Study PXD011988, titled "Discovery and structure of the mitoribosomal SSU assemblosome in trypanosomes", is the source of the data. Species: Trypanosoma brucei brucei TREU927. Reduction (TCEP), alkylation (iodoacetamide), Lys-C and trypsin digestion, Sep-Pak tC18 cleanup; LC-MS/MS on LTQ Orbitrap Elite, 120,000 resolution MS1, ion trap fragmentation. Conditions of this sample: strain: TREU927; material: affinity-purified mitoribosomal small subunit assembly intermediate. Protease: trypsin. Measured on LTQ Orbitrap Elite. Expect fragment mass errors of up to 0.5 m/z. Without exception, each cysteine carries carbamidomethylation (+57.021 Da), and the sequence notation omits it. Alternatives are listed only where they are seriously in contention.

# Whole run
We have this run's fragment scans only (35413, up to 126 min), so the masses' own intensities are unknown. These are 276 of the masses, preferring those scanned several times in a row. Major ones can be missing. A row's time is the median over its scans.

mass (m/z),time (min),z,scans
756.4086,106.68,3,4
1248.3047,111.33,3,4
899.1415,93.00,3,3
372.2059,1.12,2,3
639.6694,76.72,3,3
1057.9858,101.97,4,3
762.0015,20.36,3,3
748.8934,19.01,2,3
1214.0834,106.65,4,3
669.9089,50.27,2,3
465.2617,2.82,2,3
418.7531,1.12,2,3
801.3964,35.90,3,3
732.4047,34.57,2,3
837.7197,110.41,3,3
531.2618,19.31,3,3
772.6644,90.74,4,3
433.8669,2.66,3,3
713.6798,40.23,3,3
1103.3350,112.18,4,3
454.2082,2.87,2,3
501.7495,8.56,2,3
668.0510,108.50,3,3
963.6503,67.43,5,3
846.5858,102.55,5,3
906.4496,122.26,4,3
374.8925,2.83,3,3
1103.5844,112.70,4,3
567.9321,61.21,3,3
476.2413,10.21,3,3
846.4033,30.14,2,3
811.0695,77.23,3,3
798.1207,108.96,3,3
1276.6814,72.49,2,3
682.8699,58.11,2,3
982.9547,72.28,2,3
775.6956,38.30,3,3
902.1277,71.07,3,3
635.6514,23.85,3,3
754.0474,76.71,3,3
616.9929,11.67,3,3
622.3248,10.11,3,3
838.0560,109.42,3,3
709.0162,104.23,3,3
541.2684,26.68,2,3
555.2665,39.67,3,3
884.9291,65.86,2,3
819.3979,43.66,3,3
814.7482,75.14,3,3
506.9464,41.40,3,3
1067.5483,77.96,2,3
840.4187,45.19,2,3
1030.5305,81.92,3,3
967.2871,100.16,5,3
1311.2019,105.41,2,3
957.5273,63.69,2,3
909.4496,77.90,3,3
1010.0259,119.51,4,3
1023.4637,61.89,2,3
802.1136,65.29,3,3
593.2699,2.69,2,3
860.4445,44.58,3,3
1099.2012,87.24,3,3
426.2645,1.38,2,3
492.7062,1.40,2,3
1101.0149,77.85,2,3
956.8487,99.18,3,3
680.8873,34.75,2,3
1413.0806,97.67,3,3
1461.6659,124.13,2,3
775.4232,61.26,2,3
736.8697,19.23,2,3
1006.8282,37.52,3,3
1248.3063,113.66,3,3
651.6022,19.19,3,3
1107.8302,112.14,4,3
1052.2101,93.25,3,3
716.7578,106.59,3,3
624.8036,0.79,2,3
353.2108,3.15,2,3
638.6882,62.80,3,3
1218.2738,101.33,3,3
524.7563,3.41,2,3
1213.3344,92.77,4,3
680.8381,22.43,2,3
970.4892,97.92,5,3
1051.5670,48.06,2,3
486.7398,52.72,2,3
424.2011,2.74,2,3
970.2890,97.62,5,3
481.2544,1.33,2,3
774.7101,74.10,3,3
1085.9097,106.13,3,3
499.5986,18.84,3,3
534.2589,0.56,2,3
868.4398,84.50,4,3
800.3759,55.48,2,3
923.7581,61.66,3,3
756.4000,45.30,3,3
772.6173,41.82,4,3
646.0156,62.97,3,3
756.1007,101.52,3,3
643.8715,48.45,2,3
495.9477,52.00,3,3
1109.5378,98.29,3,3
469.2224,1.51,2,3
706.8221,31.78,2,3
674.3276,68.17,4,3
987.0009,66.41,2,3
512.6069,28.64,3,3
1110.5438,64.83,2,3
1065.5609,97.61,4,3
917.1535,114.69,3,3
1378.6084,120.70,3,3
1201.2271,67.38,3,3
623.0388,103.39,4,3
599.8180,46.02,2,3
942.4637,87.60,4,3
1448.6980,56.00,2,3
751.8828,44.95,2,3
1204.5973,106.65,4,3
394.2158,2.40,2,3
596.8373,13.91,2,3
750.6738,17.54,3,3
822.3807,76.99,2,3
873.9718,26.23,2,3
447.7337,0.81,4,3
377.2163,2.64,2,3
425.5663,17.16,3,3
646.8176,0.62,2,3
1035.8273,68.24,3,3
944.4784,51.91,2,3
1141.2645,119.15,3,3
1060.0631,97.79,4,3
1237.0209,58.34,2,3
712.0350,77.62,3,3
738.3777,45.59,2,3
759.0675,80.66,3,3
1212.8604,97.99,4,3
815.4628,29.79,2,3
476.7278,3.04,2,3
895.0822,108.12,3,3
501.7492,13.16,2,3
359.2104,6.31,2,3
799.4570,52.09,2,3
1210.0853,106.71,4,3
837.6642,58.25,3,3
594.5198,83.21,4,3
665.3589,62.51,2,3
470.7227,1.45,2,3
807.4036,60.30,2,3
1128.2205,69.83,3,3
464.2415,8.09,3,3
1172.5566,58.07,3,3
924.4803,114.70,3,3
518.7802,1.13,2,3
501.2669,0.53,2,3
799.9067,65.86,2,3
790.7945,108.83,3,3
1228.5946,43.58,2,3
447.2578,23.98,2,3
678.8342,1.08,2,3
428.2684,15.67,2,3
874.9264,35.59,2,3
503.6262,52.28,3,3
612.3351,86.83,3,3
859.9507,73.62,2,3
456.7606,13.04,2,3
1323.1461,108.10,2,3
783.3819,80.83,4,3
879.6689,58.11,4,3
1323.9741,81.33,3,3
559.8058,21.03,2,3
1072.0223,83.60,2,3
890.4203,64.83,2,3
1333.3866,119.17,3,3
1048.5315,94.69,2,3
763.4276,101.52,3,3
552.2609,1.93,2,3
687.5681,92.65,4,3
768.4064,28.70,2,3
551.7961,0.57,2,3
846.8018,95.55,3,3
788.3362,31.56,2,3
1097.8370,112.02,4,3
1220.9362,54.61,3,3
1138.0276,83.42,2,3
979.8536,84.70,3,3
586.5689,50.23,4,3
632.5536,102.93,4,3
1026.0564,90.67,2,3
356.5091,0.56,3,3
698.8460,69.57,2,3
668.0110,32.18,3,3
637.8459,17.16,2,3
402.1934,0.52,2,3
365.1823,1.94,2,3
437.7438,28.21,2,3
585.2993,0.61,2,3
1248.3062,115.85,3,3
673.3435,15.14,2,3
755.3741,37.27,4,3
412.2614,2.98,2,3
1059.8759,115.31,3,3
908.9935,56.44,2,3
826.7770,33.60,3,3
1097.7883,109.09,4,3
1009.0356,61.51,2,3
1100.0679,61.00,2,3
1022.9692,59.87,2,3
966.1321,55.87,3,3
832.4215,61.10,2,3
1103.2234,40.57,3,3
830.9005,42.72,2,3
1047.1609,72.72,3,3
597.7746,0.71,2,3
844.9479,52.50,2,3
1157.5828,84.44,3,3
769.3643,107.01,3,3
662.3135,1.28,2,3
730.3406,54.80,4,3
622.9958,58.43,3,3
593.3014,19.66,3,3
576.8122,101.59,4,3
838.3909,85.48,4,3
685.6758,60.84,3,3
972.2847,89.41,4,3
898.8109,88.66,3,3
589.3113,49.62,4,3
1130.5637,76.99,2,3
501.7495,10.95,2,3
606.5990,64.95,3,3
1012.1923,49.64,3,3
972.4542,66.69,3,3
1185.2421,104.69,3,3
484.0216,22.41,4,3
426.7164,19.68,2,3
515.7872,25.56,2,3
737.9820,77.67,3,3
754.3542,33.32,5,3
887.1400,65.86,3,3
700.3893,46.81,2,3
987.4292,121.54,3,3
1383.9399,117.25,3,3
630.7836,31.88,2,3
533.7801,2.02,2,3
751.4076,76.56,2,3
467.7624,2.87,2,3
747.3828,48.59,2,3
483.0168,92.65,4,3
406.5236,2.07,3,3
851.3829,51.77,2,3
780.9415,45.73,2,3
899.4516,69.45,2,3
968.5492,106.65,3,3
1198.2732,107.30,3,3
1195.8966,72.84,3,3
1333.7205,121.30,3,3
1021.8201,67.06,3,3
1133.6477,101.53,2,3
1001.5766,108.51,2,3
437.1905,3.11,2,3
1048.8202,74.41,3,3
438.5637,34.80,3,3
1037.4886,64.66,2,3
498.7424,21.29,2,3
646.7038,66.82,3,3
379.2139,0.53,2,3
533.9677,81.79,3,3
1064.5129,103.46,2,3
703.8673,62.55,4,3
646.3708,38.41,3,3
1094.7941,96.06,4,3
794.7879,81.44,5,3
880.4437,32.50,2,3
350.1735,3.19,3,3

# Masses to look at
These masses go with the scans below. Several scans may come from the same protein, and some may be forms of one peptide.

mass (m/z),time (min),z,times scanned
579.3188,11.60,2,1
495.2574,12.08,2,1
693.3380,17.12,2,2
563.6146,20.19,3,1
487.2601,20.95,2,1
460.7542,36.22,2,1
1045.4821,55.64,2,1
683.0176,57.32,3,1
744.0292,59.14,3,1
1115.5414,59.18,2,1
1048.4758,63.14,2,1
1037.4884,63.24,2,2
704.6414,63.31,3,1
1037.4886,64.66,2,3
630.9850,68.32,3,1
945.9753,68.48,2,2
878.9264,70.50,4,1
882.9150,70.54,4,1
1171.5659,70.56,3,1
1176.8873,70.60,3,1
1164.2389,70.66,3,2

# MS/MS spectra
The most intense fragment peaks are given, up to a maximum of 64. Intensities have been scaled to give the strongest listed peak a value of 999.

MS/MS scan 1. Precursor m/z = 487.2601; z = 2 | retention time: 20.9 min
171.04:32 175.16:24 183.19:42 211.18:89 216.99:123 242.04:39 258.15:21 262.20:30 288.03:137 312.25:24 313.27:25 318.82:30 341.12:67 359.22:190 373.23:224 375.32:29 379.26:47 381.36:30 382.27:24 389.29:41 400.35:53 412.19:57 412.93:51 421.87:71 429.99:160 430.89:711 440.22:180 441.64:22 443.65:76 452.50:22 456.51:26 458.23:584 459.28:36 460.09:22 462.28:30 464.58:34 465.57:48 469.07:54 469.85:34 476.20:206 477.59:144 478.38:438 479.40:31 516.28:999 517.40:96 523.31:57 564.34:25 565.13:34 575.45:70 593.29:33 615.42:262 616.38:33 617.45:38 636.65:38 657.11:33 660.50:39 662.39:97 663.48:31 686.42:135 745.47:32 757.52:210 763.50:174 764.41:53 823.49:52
Assignments: 516.28 -> y4, 458.23 -> b5, 478.38 -> p-H2O(2+), 615.42 -> y5, 757.52 -> y7, 359.22 -> b4, 440.22 -> b5-H2O, 288.03 -> b3, 686.42 -> y6, 216.99 -> b2, 517.40 -> y4 iso1, 341.12 -> b4-H2O, 459.28 -> b5 iso1, 616.38 -> y5 iso1, 175.16 -> y1
Peptide: TDAAVPLMR
Confidence: 0.99
Lower-ranked matches: none found
From: Uncharacterized protein (Tb06.26G9.1150, Q586Y7)

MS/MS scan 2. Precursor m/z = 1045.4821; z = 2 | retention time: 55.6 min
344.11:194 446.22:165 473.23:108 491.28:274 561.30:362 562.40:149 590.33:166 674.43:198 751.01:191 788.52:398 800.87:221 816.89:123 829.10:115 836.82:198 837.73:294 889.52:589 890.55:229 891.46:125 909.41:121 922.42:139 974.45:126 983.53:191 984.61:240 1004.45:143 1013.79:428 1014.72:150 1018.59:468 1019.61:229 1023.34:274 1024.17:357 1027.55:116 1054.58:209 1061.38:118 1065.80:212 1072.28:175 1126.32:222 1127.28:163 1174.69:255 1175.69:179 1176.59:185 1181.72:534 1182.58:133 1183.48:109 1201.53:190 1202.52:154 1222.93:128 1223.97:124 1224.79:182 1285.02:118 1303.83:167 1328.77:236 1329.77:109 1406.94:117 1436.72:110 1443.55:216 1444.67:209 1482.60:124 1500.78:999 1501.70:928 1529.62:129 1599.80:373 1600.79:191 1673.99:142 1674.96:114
Assignments: 1500.78 -> y13, 1501.70 -> y13 iso1, 889.52 -> y8, 1181.72 -> y10, 1018.59 -> y9, 788.52 -> y7, 1599.80 -> y14, 561.30 -> y5, 491.28 -> b4, 1328.77 -> y11, 890.55 -> y8 iso1, 1019.61 -> y9 iso1, 674.43 -> y6, 344.11 -> b3-H2O, 751.01 -> y13(2+), 1600.79 -> y14 iso1, 1201.53 -> b10, 590.33 -> b5, 446.22 -> y4, 1202.52 -> b10 iso1, 562.40 -> y5 iso1, 922.42 -> y16(2+), 1182.58 -> y10 iso1, 1529.62 -> b13, 909.41 -> b8, 1329.77 -> y11 iso1, 473.23 -> b4-H2O
Peptide: FVDEVGDM[+15.9949]YETNIDSVLK
Confidence: 0.99
Lower-ranked matches: none found
From: Uncharacterized protein (Tb06.26G9.1150, Q586Y7)

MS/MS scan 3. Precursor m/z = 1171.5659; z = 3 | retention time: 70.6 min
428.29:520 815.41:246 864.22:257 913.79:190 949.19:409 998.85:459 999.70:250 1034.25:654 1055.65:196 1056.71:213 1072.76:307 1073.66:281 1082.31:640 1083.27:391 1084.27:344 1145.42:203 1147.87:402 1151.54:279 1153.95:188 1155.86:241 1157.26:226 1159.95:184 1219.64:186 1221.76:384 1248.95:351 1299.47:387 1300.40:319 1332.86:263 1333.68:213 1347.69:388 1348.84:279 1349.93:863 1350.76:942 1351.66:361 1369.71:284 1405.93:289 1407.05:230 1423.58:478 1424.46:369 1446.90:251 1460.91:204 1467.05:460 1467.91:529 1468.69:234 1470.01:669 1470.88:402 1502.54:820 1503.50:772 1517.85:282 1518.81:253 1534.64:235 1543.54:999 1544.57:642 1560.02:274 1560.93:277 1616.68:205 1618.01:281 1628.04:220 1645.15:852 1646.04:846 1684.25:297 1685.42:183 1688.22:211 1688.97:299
Assignments: 1543.54 -> b28(2+), 1350.76 -> b13, 1349.93 -> y24(2+), 1645.15 -> y30(2+), 1502.54 -> y27(2+), 1470.01 -> b27(2+), 1034.25 -> b20(2+), 1082.31 -> y19(2+), 428.29 -> y4, 1423.58 -> y25(2+), 1467.05 -> y26(2+), 998.85 -> b19(2+), 949.19 -> b18(2+), 1147.87 -> y20(2+), 1347.69 -> y11, 1299.47 -> y23(2+), 1351.66 -> b13 iso1, 1248.95 -> y22(2+), 1072.76 -> y9, 1684.25 -> b31(2+), 1405.93 -> b26(2+), 1517.85 -> y13, 1348.84 -> y11 iso1, 1560.02 -> y28(2+), 864.22 -> b16(2+), 1518.81 -> y13 iso1, 1446.90 -> y12, 815.41 -> b8, 1616.68 -> y14 or y29(2+), 1460.91 -> b27-H2O(2+), 1055.65 -> y9-NH3, 913.79 -> b17(2+), 1219.64 -> b12
Peptide: HSGLDASFTTTTMPQEVAVAVCDQQIQFPAIK with a sodium ion in place of a proton (+21.982 Da); the site is not settled
Confidence: 0.90
Lower-ranked matches: none found
From: Uncharacterized protein (Tb06.26G9.1150, Q586Y7)

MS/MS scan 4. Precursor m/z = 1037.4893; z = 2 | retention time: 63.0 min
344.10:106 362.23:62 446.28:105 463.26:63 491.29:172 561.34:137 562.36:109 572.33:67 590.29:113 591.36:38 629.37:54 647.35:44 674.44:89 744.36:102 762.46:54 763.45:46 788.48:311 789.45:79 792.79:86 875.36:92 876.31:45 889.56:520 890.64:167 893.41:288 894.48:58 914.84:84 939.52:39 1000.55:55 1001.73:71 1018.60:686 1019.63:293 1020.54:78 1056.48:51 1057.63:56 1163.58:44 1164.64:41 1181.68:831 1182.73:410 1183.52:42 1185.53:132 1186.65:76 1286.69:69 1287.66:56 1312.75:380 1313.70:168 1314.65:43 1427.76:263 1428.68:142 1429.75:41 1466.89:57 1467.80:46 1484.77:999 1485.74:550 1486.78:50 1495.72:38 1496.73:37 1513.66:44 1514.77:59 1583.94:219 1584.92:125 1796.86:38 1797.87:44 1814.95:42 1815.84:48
Relative to scan 2, this peptide measures about 15.99 Da lighter. Recurring here: scan 2's b5, y4, y5, y6, y7, y8, y9 and y10. Shifted by that mass: scan 2's b8 to 893.41, b10 to 1185.53, b13 to 1513.66, y11 to 1312.75, y13 to 1484.77.
Assignments: 1484.77 -> y13, 1181.68 -> y10, 1018.60 -> y9, 1485.74 -> y13 iso1, 889.56 -> y8, 1182.73 -> y10 iso1, 1312.75 -> y11, 788.48 -> y7, 1019.63 -> y9 iso1, 893.41 -> b8, 1427.76 -> y12, 1583.94 -> y14, 491.29 -> b4, 1313.70 -> y11 iso1, 890.64 -> y8 iso1, 1428.68 -> y12 iso1, 561.34 -> y5, 1185.53 -> b10, 1584.92 -> y14 iso1, 590.29 -> b5, 344.10 -> b3-H2O, 446.28 -> y4, 744.36 -> b7-H2O, 875.36 -> b8-H2O, 674.44 -> y6, 792.79 -> y14(2+), 914.84 -> y16(2+), 789.45 -> y7 iso1, 1186.65 -> b10 iso1, 1286.69 -> b11, 572.33 -> b5-H2O, 463.26 -> a4, 362.23 -> b3, 894.48 -> b8 iso1, 1287.66 -> b11 iso1, 1000.55 -> y9-H2O, 629.37 -> b6-H2O, 762.46 -> b7, 1056.48 -> b9, 1815.84 -> b16 iso1, 876.31 -> b8-H2O iso1, 647.35 -> b6, 1163.58 -> y10-H2O, 1513.66 -> b13, 1814.95 -> b16, 1796.86 -> b16-H2O, 1495.72 -> b13-H2O
Peptide: FVDEVGDMYETNIDSVLK
Confidence: 0.99
Lower-ranked matches: none found
From: Uncharacterized protein (Tb06.26G9.1150, Q586Y7)

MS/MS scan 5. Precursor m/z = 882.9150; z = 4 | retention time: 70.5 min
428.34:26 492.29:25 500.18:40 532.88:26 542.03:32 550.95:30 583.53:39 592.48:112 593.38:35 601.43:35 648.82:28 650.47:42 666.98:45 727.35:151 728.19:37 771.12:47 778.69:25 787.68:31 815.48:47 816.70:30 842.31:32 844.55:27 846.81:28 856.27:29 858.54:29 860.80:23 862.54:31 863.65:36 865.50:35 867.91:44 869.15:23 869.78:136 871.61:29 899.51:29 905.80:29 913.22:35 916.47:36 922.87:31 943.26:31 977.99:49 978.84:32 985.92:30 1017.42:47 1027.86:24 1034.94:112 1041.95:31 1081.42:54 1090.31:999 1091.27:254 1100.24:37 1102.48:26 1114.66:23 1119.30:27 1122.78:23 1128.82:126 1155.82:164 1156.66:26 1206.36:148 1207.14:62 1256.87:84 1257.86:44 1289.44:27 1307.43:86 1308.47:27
Assignments: 1090.31 -> y19(2+), 1155.82 -> y20(2+), 1206.36 -> y21(2+), 1307.43 -> y23(2+), 1256.87 -> y22(2+), 1017.42 -> b10, 815.48 -> b8, 916.47 -> b9, 428.34 -> y4
Peptide: HSGLDASFTTTTMPQEVAVAVCDQQIQFPAIK + a calcium ion in place of two protons (+37.947 Da) (site open)
Confidence: 0.40
Lower-ranked matches: none found
From: Uncharacterized protein (Tb06.26G9.1150, Q586Y7), if the peptide is right

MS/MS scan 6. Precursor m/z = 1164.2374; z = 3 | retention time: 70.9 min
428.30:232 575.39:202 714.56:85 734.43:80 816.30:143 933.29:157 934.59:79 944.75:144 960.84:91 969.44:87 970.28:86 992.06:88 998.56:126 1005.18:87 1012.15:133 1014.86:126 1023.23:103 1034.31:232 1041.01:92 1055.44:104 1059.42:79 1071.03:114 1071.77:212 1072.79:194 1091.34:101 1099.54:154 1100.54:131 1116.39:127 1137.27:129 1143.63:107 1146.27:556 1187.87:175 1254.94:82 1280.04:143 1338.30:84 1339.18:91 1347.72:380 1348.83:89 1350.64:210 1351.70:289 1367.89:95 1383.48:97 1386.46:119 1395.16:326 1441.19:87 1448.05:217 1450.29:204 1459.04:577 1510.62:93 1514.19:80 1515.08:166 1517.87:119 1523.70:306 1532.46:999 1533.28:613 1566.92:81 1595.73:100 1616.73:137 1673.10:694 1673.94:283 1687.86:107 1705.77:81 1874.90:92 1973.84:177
Relative to scan 3, this peptide measures about 21.99 Da lighter. Recurring here: scan 3's b13, y4, y11 and y13. Shifted by that mass, divided by the ion's charge: that scan's b20(2+) to 1023.23, b27(2+) to 1459.04, b28(2+) to 1532.46, b31(2+) to 1673.10, y19(2+) to 1071.03.
Assignments: 1532.46 -> b28(2+), 1673.10 -> b31(2+), 1459.04 -> b27(2+), 1347.72 -> y11, 1523.70 -> b28-H2O(2+) or b28-NH3(2+), 428.30 -> y4, 1350.64 -> b13, 575.39 -> y5, 1973.84 -> b19, 944.75 -> y8, 816.30 -> y7, 1616.73 -> y14 or b30(2+), 1517.87 -> y13, 1071.03 -> y19(2+), 1143.63 -> b22-H2O(2+), 1687.86 -> y15, 1023.23 -> b20(2+), 1874.90 -> b18, 1348.83 -> y11 iso1, 1338.30 -> b25(2+)
Peptide: HSGLDASFTTTTMPQEVAVAVCDQQIQFPAIK
Confidence: 0.90
Lower-ranked matches: none found
From: Uncharacterized protein (Tb06.26G9.1150, Q586Y7)

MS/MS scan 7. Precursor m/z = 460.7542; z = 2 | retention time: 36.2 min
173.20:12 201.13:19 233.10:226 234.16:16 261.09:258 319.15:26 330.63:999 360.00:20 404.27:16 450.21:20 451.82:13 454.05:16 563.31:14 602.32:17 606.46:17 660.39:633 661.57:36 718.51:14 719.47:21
Assignments: 330.63 -> y6(2+), 660.39 -> y6, 261.09 -> b2, 233.10 -> a2, 661.57 -> y6 iso1, 319.15 -> y3, 450.21 -> y4, 602.32 -> b5
Peptide: LFPLMGSR
Confidence: 0.99
Lower-ranked matches: none found
From: Uncharacterized protein (Tb06.26G9.1150, Q586Y7)

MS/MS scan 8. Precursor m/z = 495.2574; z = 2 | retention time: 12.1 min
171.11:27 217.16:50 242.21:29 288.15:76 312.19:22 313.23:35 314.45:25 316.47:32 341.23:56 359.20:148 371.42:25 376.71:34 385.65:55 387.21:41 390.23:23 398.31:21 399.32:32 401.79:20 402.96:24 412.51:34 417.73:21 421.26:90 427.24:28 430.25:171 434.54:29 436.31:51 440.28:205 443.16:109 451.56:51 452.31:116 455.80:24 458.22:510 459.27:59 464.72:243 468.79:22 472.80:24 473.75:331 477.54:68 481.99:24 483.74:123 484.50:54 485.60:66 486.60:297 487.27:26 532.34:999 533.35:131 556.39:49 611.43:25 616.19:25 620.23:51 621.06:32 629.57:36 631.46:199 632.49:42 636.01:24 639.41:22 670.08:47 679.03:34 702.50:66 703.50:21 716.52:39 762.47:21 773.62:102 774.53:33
Against scan 1, the neutral mass is about 15.99 Da heavier. Recurring here: that scan's b2, b3, b4 and b5. Shifted by that mass: scan 1's y4 to 532.34, y5 to 631.46, y6 to 702.50, y7 to 773.62.
Assignments: 532.34 -> y4, 458.22 -> b5, 486.60 -> p-H2O(2+), 440.28 -> b5-H2O, 631.46 -> y5, 430.25 -> a5, 359.20 -> b4, 533.35 -> y4 iso1, 773.62 -> y7, 288.15 -> b3, 702.50 -> y6, 459.27 -> b5 iso1, 341.23 -> b4-H2O, 217.16 -> b2, 632.49 -> y5 iso1, 774.53 -> y7 iso1, 703.50 -> y6 iso1
Peptide: TDAAVPLM[+15.9949]R
Confidence: 0.95
Lower-ranked matches: none found
From: Uncharacterized protein (Tb06.26G9.1150, Q586Y7)

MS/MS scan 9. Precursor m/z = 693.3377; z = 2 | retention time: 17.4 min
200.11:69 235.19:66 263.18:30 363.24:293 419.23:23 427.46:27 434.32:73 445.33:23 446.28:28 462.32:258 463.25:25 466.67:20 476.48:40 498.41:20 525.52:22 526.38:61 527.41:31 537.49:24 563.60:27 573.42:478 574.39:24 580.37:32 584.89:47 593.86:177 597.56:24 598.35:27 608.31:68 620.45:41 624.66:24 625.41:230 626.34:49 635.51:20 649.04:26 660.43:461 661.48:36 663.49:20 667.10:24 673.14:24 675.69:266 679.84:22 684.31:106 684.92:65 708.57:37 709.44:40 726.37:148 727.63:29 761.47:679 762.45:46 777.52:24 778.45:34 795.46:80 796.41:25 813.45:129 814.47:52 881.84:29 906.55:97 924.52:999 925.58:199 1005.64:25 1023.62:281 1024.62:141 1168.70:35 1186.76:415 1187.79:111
Assignments: 924.52 -> y8, 761.47 -> y7, 573.42 -> y5, 660.43 -> y6, 1186.76 -> y10, 363.24 -> b3, 1023.62 -> y9, 462.32 -> b4, 625.41 -> b5, 925.58 -> y8 iso1, 593.86 -> y10(2+), 726.37 -> b6, 1024.62 -> y9 iso1, 813.45 -> b7, 1187.79 -> y10 iso1, 684.31 -> p-H2O(2+), 906.55 -> y8-H2O, 795.46 -> b7-H2O, 434.32 -> a4, 200.11 -> b2, 608.31 -> b5-NH3, 814.47 -> b7 iso1, 626.34 -> b5 iso1, 762.45 -> y7 iso1, 476.48 -> y4, 709.44 -> b6-NH3, 661.48 -> y6 iso1, 1168.70 -> y10-H2O, 1005.64 -> y9-H2O, 463.25 -> b4 iso1, 574.39 -> y5 iso1, 445.33 -> b4-NH3
Peptide: AQYVYTSPETAR
Confidence: 0.99
Lower-ranked matches: none found
From: Uncharacterized protein (Tb06.26G9.1150, Q586Y7)

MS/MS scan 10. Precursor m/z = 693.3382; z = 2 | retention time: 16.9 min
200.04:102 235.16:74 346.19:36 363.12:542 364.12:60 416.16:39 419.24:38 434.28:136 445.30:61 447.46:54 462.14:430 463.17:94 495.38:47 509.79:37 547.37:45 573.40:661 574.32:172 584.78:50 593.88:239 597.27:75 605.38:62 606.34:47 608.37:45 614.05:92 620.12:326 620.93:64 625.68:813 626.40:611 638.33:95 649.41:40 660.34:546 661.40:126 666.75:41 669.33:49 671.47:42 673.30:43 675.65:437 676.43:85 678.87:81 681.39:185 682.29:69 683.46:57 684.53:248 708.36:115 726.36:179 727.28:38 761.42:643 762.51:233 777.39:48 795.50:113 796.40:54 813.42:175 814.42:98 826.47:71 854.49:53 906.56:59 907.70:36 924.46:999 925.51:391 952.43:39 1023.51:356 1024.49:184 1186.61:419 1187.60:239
Same precursor as scan 9. Recurring here: that scan's b7, y5, y6, y7, y8, y9, y10 and y10(2+).
Assignments: 924.46 -> y8, 573.40 -> y5, 761.42 -> y7, 660.34 -> y6, 363.12 -> b3, 462.14 -> b4, 1186.61 -> y10, 925.51 -> y8 iso1, 1023.51 -> y9, 684.53 -> p-H2O(2+), 593.88 -> y10(2+), 1187.60 -> y10 iso1, 762.51 -> y7 iso1, 1024.49 -> y9 iso1, 726.36 -> b6, 813.42 -> b7, 574.32 -> y5 iso1, 434.28 -> a4, 661.40 -> y6 iso1, 708.36 -> b6-H2O, 795.50 -> b7-H2O, 200.04 -> b2, 814.42 -> b7 iso1, 463.17 -> b4 iso1, 597.27 -> a5, 445.30 -> b4-NH3, 364.12 -> b3 iso1, 906.56 -> y8-H2O, 608.37 -> b5-NH3, 727.28 -> b6 iso1, 346.19 -> b3-NH3, 907.70 -> y8-H2O iso1
Peptide: AQYVYTSPETAR
Confidence: 0.99
Lower-ranked matches: none found
From: Uncharacterized protein (Tb06.26G9.1150, Q586Y7)

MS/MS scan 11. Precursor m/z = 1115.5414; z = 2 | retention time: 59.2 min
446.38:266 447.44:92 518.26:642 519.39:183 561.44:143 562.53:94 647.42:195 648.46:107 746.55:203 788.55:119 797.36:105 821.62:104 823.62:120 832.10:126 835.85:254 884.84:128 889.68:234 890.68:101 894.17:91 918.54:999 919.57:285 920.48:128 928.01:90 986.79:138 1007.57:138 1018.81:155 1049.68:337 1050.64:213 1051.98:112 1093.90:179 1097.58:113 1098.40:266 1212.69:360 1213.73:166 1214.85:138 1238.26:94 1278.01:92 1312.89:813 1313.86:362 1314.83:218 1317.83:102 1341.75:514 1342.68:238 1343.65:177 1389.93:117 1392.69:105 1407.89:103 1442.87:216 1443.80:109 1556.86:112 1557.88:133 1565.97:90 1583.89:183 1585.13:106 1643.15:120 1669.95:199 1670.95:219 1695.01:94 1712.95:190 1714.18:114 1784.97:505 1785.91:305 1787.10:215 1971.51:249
Against scan 4, the neutral mass is about 156.10 Da heavier. Shared peaks include that scan's y4, y5, y7, y8, y9, y11 and y14. Moved by the same mass: scan 4's b3 to 518.26 (b4 here), b4 to 647.42 (b5 here), b5 to 746.55 (b6 here), b7 to 918.54 (b8 here), b8 to 1049.68 (b9 here).
Assignments: 918.54 -> b8, 1312.89 -> y11, 518.26 -> b4, 1341.75 -> b11, 1784.97 -> b15, 1313.86 -> y11 iso1, 1212.69 -> b10, 1049.68 -> b9, 1785.91 -> b15 iso1, 919.57 -> b8 iso1, 446.38 -> y4, 1342.68 -> b11 iso1, 889.68 -> y8, 1670.95 -> b14 iso1, 1442.87 -> b12, 1050.64 -> b9 iso1, 746.55 -> b6, 1669.95 -> b14, 647.42 -> b5, 1712.95 -> y15, 519.39 -> b4 iso1, 1583.89 -> y14, 1213.73 -> b10 iso1, 1018.81 -> y9, 561.44 -> y5, 1557.88 -> b13 iso1, 788.55 -> y7, 1556.86 -> b13, 1443.80 -> b12 iso1, 648.46 -> b5 iso1, 890.68 -> y8 iso1, 447.44 -> y4 iso1
Peptide: RFVDEVGDMYETNIDSVLK
Confidence: 0.99
Lower-ranked matches: none found
From: Uncharacterized protein (Tb06.26G9.1150, Q586Y7)

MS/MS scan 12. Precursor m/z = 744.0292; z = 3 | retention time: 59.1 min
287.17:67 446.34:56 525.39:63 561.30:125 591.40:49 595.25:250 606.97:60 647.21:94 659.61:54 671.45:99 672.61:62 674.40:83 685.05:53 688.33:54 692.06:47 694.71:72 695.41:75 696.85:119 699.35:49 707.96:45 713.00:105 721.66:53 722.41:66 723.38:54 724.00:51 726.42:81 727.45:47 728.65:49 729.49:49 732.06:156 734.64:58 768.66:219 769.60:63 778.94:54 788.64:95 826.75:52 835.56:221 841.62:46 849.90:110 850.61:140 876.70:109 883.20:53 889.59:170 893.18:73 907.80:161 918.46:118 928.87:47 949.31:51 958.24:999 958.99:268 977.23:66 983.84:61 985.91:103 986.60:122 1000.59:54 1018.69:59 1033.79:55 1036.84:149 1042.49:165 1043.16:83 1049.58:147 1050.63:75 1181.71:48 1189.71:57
Same neutral mass as scan 11, at another charge and at about the same time. The peaks in common include scan 11's b5, b8, b9, y4, y5, y7, y8 and y9.
Assignments: 835.56 -> b14(2+), 889.59 -> y8, 1042.49 -> b18(2+), 1049.58 -> b9, 561.30 -> y5, 918.46 -> b8, 713.00 -> b12-H2O(2+), 985.91 -> b17(2+), 671.45 -> b11(2+), 788.64 -> y7, 647.21 -> b5, 674.40 -> y6, 1050.63 -> b9 iso1, 893.18 -> b15(2+), 287.17 -> b2-NH3, 525.39 -> b9(2+), 606.97 -> b10(2+), 1018.69 -> y9, 446.34 -> y4, 778.94 -> b13(2+), 591.40 -> y10(2+), 1181.71 -> y10
Peptide: RFVDEVGDMYETNIDSVLK
Confidence: 0.99
Lower-ranked matches: none found
From: Uncharacterized protein (Tb06.26G9.1150, Q586Y7)

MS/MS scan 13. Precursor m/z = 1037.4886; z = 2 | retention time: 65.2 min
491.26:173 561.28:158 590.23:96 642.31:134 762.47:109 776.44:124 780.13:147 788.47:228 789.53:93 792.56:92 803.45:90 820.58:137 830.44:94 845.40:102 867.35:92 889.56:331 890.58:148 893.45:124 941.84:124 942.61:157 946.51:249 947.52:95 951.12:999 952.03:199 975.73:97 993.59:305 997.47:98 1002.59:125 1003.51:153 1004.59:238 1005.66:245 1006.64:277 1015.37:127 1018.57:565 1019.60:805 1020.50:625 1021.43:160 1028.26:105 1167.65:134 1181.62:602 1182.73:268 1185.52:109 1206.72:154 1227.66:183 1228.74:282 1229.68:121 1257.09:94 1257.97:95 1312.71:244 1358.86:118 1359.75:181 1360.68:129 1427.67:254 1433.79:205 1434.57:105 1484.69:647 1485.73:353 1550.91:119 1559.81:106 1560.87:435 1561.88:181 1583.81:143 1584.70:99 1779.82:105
The same precursor as scan 4, but 2 min later. Recurring here: that scan's y8, y9, y10, y11, y12, y13, y14 and y14(2+).
Assignments: 1484.69 -> y13, 1181.62 -> y10, 1018.57 -> y9, 1485.73 -> y13 iso1, 889.56 -> y8, 1182.73 -> y10 iso1, 1427.67 -> y12, 1312.71 -> y11, 788.47 -> y7, 491.26 -> b4, 561.28 -> y5, 890.58 -> y8 iso1, 1583.81 -> y14, 893.45 -> b8, 1185.52 -> b10, 762.47 -> b7, 1584.70 -> y14 iso1, 590.23 -> b5, 789.53 -> y7 iso1, 792.56 -> y14(2+)
Peptide: FVDEVGDMYETNIDSVLK
Confidence: 0.99
Lower-ranked matches: none found
From: Uncharacterized protein (Tb06.26G9.1150, Q586Y7)

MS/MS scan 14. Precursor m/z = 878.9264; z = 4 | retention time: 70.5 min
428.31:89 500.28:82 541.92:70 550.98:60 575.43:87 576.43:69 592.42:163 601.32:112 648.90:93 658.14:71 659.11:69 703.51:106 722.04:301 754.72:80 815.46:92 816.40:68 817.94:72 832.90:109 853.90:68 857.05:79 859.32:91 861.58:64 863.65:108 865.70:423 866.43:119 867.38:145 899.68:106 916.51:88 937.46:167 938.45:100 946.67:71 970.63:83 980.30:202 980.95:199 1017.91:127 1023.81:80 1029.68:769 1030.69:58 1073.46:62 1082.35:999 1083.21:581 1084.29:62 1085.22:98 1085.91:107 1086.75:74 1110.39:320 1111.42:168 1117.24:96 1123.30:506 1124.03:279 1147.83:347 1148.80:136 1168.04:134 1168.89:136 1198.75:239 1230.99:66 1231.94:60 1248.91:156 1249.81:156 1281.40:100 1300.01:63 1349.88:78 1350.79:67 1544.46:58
Assignments: 1082.35 -> y19(2+), 1147.83 -> y20(2+), 1248.91 -> y22(2+), 703.51 -> y6, 815.46 -> b8, 428.31 -> y4, 916.51 -> b9, 575.43 -> y5, 1349.88 -> y24(2+)
Peptide: HSGLDASFTTTTMPQEVAVAVCDQQIQFPAIK with a sodium ion in place of a proton (+21.982 Da) (unlocalised)
Confidence: 0.40
Lower-ranked matches: none found
From: Uncharacterized protein (Tb06.26G9.1150, Q586Y7), if the peptide is right

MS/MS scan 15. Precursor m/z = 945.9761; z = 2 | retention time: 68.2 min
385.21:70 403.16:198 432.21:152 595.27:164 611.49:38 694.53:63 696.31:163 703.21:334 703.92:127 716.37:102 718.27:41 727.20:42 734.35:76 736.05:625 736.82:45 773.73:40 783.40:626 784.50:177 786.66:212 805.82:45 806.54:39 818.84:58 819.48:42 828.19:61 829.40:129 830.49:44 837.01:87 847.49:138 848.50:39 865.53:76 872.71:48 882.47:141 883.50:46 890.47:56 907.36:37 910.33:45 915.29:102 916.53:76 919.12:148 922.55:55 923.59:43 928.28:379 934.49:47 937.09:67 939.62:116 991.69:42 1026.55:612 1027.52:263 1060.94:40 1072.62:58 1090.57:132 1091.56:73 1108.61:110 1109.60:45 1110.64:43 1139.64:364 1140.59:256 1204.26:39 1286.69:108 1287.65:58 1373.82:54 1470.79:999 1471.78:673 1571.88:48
Assignments: 1470.79 -> y13, 1471.78 -> y13 iso1, 783.40 -> y6, 736.05 -> y13(2+), 1026.55 -> y9, 1139.64 -> y10, 1027.52 -> y9 iso1, 1140.59 -> y10 iso1, 786.66 -> y14(2+), 403.16 -> b4-H2O, 784.50 -> y6 iso1, 595.27 -> y4, 696.31 -> y5, 432.21 -> y3, 882.47 -> y7, 847.49 -> b8-H2O, 1090.57 -> b11-H2O, 939.62 -> y8, 1108.61 -> b11, 1286.69 -> y11, 837.01 -> y15(2+), 734.35 -> b7-H2O, 1091.56 -> b11-H2O iso1, 937.09 -> p-H2O(2+), 1287.65 -> y11 iso1, 922.55 -> y8-NH3, 1373.82 -> y12, 1571.88 -> y14, 872.71 -> y16(2+), 934.49 -> b9-H2O, 883.50 -> y7 iso1, 1109.60 -> b11 iso1
Peptide: FATTPSFLSGVSTYWAR
Confidence: 0.99
Lower-ranked matches: none found
From: Uncharacterized protein (Tb06.26G9.1150, Q586Y7)

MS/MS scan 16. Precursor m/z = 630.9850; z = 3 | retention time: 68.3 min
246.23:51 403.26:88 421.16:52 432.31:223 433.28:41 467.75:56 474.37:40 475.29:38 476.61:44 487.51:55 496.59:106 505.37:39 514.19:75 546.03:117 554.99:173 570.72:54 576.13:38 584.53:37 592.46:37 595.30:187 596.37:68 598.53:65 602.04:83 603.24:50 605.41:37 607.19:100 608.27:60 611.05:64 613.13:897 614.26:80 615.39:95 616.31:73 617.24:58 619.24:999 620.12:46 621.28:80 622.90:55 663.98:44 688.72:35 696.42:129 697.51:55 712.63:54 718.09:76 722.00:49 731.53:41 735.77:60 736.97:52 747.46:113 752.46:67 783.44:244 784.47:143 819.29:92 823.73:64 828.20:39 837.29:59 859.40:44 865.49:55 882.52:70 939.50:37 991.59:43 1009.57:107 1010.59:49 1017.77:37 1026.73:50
The same neutral mass as scan 15, at another charge and at about the same time. The peaks in common include that scan's y3, y4, y5, y6, y7 and y8.
Assignments: 783.44 -> y6, 432.31 -> y3, 595.30 -> y4, 554.99 -> b11(2+), 784.47 -> y6 iso1, 696.42 -> y5, 546.03 -> b11-H2O(2+), 1009.57 -> b10, 496.59 -> b10-H2O(2+), 403.26 -> b4-H2O, 882.52 -> y7, 596.37 -> y4 iso1, 752.46 -> b7, 697.51 -> y5 iso1, 246.23 -> y2, 1010.59 -> b10 iso1, 991.59 -> b10-H2O, 605.41 -> b6, 939.50 -> y8
Peptide: FATTPSFLSGVSTYWAR
Confidence: 0.99
Lower-ranked matches: none found
From: Uncharacterized protein (Tb06.26G9.1150, Q586Y7)

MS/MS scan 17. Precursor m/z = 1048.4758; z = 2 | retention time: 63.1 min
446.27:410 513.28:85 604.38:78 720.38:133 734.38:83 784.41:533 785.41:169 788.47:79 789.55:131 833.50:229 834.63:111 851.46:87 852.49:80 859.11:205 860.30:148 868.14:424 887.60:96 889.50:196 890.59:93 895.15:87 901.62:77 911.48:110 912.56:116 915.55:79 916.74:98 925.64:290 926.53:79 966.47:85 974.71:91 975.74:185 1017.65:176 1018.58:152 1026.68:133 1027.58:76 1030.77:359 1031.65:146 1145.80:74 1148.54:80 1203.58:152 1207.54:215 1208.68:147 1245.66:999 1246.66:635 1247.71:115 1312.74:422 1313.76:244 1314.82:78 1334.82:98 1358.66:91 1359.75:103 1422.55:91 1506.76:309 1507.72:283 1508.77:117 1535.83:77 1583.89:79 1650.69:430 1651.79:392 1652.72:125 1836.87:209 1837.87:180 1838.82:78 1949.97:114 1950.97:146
Against scan 4, this peptide measures about 21.97 Da heavier. The peaks in common include that scan's y4, y7, y8, y9 and y11. Shifted by that mass: that scan's b7 to 784.41, b8 to 915.55, b10 to 1207.54, b13 to 1535.83, b16 to 1836.87.
Assignments: 784.41 -> b7, 1650.69 -> b14, 868.14 -> y15(2+), 1312.74 -> y11, 446.27 -> y4, 1651.79 -> b14 iso1, 1506.76 -> y13, 925.64 -> y16(2+), 1507.72 -> y13 iso1, 1313.76 -> y11 iso1, 1207.54 -> b10, 1836.87 -> b16, 859.11 -> y15-H2O(2+), 889.50 -> y8, 1837.87 -> b16 iso1, 785.41 -> b7 iso1, 1018.58 -> y9, 1208.68 -> b10 iso1, 1950.97 -> b17 iso1, 1949.97 -> b17, 890.59 -> y8 iso1, 1422.55 -> b12, 788.47 -> y7, 915.55 -> b8, 1535.83 -> b13
Peptide: FVDEVGDMYETNIDSVLK and a sodium ion in place of a proton (+21.982 Da), position not fixed by the fragments
Confidence: 0.90
Lower-ranked matches: none found
From: Uncharacterized protein (Tb06.26G9.1150, Q586Y7)

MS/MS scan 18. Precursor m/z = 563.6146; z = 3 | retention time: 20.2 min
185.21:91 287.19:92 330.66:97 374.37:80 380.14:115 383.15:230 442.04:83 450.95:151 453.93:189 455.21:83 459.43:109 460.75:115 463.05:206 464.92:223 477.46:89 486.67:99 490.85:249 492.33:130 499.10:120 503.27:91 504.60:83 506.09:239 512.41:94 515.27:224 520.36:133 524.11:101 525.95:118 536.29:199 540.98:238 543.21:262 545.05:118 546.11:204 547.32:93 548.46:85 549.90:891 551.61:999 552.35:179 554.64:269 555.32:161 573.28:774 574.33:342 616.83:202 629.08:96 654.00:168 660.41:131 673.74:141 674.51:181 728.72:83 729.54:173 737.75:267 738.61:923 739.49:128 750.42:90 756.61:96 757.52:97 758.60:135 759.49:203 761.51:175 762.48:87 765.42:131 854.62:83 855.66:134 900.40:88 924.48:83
Against scan 10, this peptide measures about 303.16 Da heavier. The peaks in common include scan 10's y5, y6, y7 and y8. Shifted by that mass: scan 10's b2 to 503.27 (b4 here), b4 to 765.42 (b6 here).
Assignments: 549.90 -> b9-H2O(2+), 573.28 -> y5, 574.33 -> y5 iso1, 515.27 -> b8(2+), 464.92 -> b7(2+), 463.05 -> y8(2+), 761.51 -> y7, 555.32 -> y5-H2O, 765.42 -> b6, 660.41 -> y6, 512.41 -> y9(2+), 287.19 -> b2-NH3 or y5(2+), 503.27 -> b4, 762.48 -> y7 iso1, 924.48 -> y8, 374.37 -> b6-H2O(2+)
Peptide: FRAQYVYTSPETAR
Confidence: 0.80
Lower-ranked matches: none found
From: Uncharacterized protein (Tb06.26G9.1150, Q586Y7), if the peptide is right

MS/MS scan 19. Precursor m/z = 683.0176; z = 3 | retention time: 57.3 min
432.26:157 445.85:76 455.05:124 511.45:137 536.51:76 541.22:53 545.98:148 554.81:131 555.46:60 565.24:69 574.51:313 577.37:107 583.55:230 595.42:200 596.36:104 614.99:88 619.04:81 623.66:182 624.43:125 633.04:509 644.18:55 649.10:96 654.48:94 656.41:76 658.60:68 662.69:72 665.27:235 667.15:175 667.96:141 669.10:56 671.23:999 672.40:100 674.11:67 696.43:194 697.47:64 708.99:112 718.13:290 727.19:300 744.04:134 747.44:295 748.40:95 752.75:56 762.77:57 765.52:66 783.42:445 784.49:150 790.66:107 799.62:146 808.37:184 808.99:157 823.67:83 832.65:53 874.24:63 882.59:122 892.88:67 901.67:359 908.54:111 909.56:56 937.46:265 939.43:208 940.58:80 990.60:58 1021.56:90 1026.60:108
Relative to scan 15, the neutral mass is about 156.09 Da heavier. Recurring here: that scan's y3, y4, y5, y6, y7, y8 and y9.
Assignments: 633.04 -> b12(2+), 783.42 -> y6, 901.67 -> b16(2+), 574.51 -> b11-H2O(2+), 727.19 -> b14(2+), 583.55 -> b11(2+), 939.43 -> y8, 595.42 -> y4, 696.43 -> y5, 808.37 -> b15(2+), 432.26 -> y3, 784.49 -> y6 iso1, 545.98 -> b10-H2O(2+), 799.62 -> b15-H2O(2+), 511.45 -> b9(2+), 554.81 -> b10(2+), 882.59 -> y7, 908.54 -> b8, 1026.60 -> y9, 577.37 -> b5, 596.36 -> y4 iso1, 1021.56 -> b9, 940.58 -> y8 iso1, 656.41 -> b6-H2O, 697.47 -> y5 iso1, 909.56 -> b8 iso1
Peptide: RFATTPSFLSGVSTYWAR
Confidence: 0.99
Lower-ranked matches: none found
From: Uncharacterized protein (Tb06.26G9.1150, Q586Y7)

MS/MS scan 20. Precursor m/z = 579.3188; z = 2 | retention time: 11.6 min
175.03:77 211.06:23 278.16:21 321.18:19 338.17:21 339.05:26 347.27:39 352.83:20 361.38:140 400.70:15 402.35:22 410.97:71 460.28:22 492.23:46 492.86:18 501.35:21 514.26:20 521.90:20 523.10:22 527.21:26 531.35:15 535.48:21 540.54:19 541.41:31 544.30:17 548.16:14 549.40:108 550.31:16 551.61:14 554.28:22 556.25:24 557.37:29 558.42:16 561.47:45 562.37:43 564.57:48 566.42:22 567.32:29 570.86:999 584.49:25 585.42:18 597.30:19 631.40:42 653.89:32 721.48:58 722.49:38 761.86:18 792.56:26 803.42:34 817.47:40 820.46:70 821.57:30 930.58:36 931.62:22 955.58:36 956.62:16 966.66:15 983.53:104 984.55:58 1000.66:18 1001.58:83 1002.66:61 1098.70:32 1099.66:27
Assignments: 361.38 -> b6(2+), 983.53 -> b8, 1001.58 -> y8, 175.03 -> y1, 820.46 -> b7, 1002.66 -> y8 iso1, 721.48 -> b6, 631.40 -> y5, 817.47 -> y6, 930.58 -> y7, 955.58 -> a8, 803.42 -> b7-NH3, 821.57 -> b7 iso1, 567.32 -> b5-NH3, 557.37 -> y4-NH3, 792.56 -> a7, 527.21 -> b4, 584.49 -> b5, 566.42 -> b5-H2O, 931.62 -> y7 iso1, 501.35 -> y8(2+), 338.17 -> y2
Peptide: RALWGHVYR
Confidence: 0.99
Lower-ranked matches: none found
From: Uncharacterized protein (Tb06.26G9.1150, Q586Y7)

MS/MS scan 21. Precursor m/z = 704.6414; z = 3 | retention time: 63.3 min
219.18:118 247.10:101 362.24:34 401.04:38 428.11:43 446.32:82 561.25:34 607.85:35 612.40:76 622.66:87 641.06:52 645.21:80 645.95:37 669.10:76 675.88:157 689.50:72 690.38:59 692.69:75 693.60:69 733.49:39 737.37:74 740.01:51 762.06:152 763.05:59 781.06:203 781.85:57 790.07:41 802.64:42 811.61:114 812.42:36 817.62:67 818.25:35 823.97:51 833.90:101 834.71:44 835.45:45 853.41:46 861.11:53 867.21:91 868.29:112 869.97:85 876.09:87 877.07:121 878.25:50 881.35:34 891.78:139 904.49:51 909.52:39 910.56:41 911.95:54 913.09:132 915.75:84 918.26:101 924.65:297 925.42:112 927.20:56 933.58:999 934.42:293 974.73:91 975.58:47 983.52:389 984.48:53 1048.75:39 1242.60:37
Assignments: 933.58 -> y16(2+), 675.88 -> y11(2+), 762.06 -> y13(2+), 877.07 -> b15(2+), 219.18 -> a2, 811.61 -> y14(2+), 868.29 -> b15-H2O(2+), 247.10 -> b2, 833.90 -> b14(2+), 876.09 -> y15(2+), 446.32 -> y4, 612.40 -> b10(2+), 733.49 -> y12(2+), 561.25 -> y5, 362.24 -> b3
Peptide: FVDEVGDMYETNIDSVLK + a calcium ion in place of two protons (+37.947 Da) (site open)
Confidence: 0.40
Lower-ranked matches: none found
From: Uncharacterized protein (Tb06.26G9.1150, Q586Y7), if the peptide is right

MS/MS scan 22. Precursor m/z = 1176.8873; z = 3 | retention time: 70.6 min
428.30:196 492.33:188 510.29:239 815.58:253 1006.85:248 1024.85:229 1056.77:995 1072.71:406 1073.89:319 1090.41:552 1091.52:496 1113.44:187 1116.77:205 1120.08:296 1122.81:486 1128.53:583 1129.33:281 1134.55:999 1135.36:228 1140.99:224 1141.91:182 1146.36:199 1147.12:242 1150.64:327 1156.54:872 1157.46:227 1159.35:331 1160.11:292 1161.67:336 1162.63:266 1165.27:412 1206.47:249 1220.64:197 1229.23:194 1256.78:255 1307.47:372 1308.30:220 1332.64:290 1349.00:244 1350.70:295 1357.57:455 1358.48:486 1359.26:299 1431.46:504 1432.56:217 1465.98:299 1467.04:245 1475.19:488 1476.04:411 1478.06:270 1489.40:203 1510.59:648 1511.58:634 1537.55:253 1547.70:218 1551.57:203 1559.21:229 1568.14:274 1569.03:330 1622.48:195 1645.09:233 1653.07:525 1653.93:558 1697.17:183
Assignments: no assignments
Peptide: unidentified

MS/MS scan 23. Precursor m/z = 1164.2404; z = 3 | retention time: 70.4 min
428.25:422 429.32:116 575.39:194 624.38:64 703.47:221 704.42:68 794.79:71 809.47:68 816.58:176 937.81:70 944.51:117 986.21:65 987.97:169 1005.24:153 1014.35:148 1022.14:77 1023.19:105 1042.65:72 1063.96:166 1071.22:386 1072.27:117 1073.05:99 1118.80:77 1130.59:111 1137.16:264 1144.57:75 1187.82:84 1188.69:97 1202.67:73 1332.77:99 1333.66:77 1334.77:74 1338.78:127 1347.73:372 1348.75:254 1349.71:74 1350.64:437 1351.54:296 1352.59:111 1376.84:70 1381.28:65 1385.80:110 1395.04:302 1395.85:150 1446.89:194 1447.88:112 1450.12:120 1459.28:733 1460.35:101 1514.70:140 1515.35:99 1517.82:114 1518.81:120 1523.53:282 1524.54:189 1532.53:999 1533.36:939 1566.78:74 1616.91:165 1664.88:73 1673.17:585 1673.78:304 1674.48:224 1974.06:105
Same precursor as scan 6. Recurring here: scan 6's b31(2+), y4, y5, y7, y8, y11, y13 and y19(2+).
Assignments: 1532.53 -> b28(2+), 1673.17 -> b31(2+), 1350.64 -> b13, 428.25 -> y4, 1071.22 -> y19(2+), 1347.73 -> y11, 1395.04 -> b26(2+), 1351.54 -> b13 iso1, 1523.53 -> b28-H2O(2+), 1348.75 -> y11 iso1, 703.47 -> y6, 575.39 -> y5, 1446.89 -> y12, 816.58 -> y7, 987.97 -> b19(2+), 1616.91 -> y14, 1338.78 -> y24(2+), 1518.81 -> y13 iso1, 944.51 -> y8, 429.32 -> y4 iso1, 1517.82 -> y13, 1447.88 -> y12 iso1, 1385.80 -> b26-H2O(2+), 1023.19 -> b20(2+), 1974.06 -> b19, 937.81 -> b18(2+), 704.42 -> y6 iso1
Peptide: HSGLDASFTTTTMPQEVAVAVCDQQIQFPAIK
Confidence: 0.99
Lower-ranked matches: none found
From: Uncharacterized protein (Tb06.26G9.1150, Q586Y7)

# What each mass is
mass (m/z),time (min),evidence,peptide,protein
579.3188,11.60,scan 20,RALWGHVYR,Uncharacterized protein (Q586Y7)
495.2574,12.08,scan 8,TDAAVPLM[+15.9949]R,Uncharacterized protein (Q586Y7)
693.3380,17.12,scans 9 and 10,AQYVYTSPETAR,Uncharacterized protein (Q586Y7)
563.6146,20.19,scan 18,FRAQYVYTSPETAR (uncertain),"Uncharacterized protein (Q586Y7), if the peptide is right"
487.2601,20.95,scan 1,TDAAVPLMR,Uncharacterized protein (Q586Y7)
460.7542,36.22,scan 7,LFPLMGSR,Uncharacterized protein (Q586Y7)
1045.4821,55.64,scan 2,FVDEVGDM[+15.9949]YETNIDSVLK,Uncharacterized protein (Q586Y7)
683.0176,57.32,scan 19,RFATTPSFLSGVSTYWAR,Uncharacterized protein (Q586Y7)
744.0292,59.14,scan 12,RFVDEVGDMYETNIDSVLK,Uncharacterized protein (Q586Y7)
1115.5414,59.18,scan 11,RFVDEVGDMYETNIDSVLK,Uncharacterized protein (Q586Y7)
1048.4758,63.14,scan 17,"FVDEVGDMYETNIDSVLK and a sodium ion in place of a proton (+21.982 Da), position not fixed by the fragments",Uncharacterized protein (Q586Y7)
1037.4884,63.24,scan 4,FVDEVGDMYETNIDSVLK,Uncharacterized protein (Q586Y7)
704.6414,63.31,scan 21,FVDEVGDMYETNIDSVLK + a calcium ion in place of two protons (+37.947 Da) (site open) (only a guess),"Uncharacterized protein (Q586Y7), if the peptide is right"
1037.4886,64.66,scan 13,FVDEVGDMYETNIDSVLK,Uncharacterized protein (Q586Y7)
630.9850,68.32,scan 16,FATTPSFLSGVSTYWAR,Uncharacterized protein (Q586Y7)
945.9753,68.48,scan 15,FATTPSFLSGVSTYWAR,Uncharacterized protein (Q586Y7)
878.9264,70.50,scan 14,"HSGLDASFTTTTMPQEVAVAVCDQQIQFPAIK plus a sodium ion in place of a proton (+21.982 Da), site not determined (only a guess)","Uncharacterized protein (Q586Y7), if the peptide is right"
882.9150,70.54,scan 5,HSGLDASFTTTTMPQEVAVAVCDQQIQFPAIK with a calcium ion in place of two protons (+37.947 Da) (unlocalised) (only a guess),"Uncharacterized protein (Q586Y7), if the peptide is right"
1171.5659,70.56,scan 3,HSGLDASFTTTTMPQEVAVAVCDQQIQFPAIK with a sodium ion in place of a proton (+21.982 Da); the site is not settled,Uncharacterized protein (Q586Y7)
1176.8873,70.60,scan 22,unassigned,-
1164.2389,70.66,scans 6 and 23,HSGLDASFTTTTMPQEVAVAVCDQQIQFPAIK,Uncharacterized protein (Q586Y7)

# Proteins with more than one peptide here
- Scans 1, 2, 3, 4, 6, 7, 8, 9, 10, 11, 12, 13, 15, 16, 17, 19, 20 and 23: 9 peptides of Uncharacterized protein (Tb06.26G9.1150, Q586Y7). These scans cover residues 257-315, 318-329, 334-350 and 387-405 of its 444 residues. Scans 5, 14, 18 and 21 may belong here too.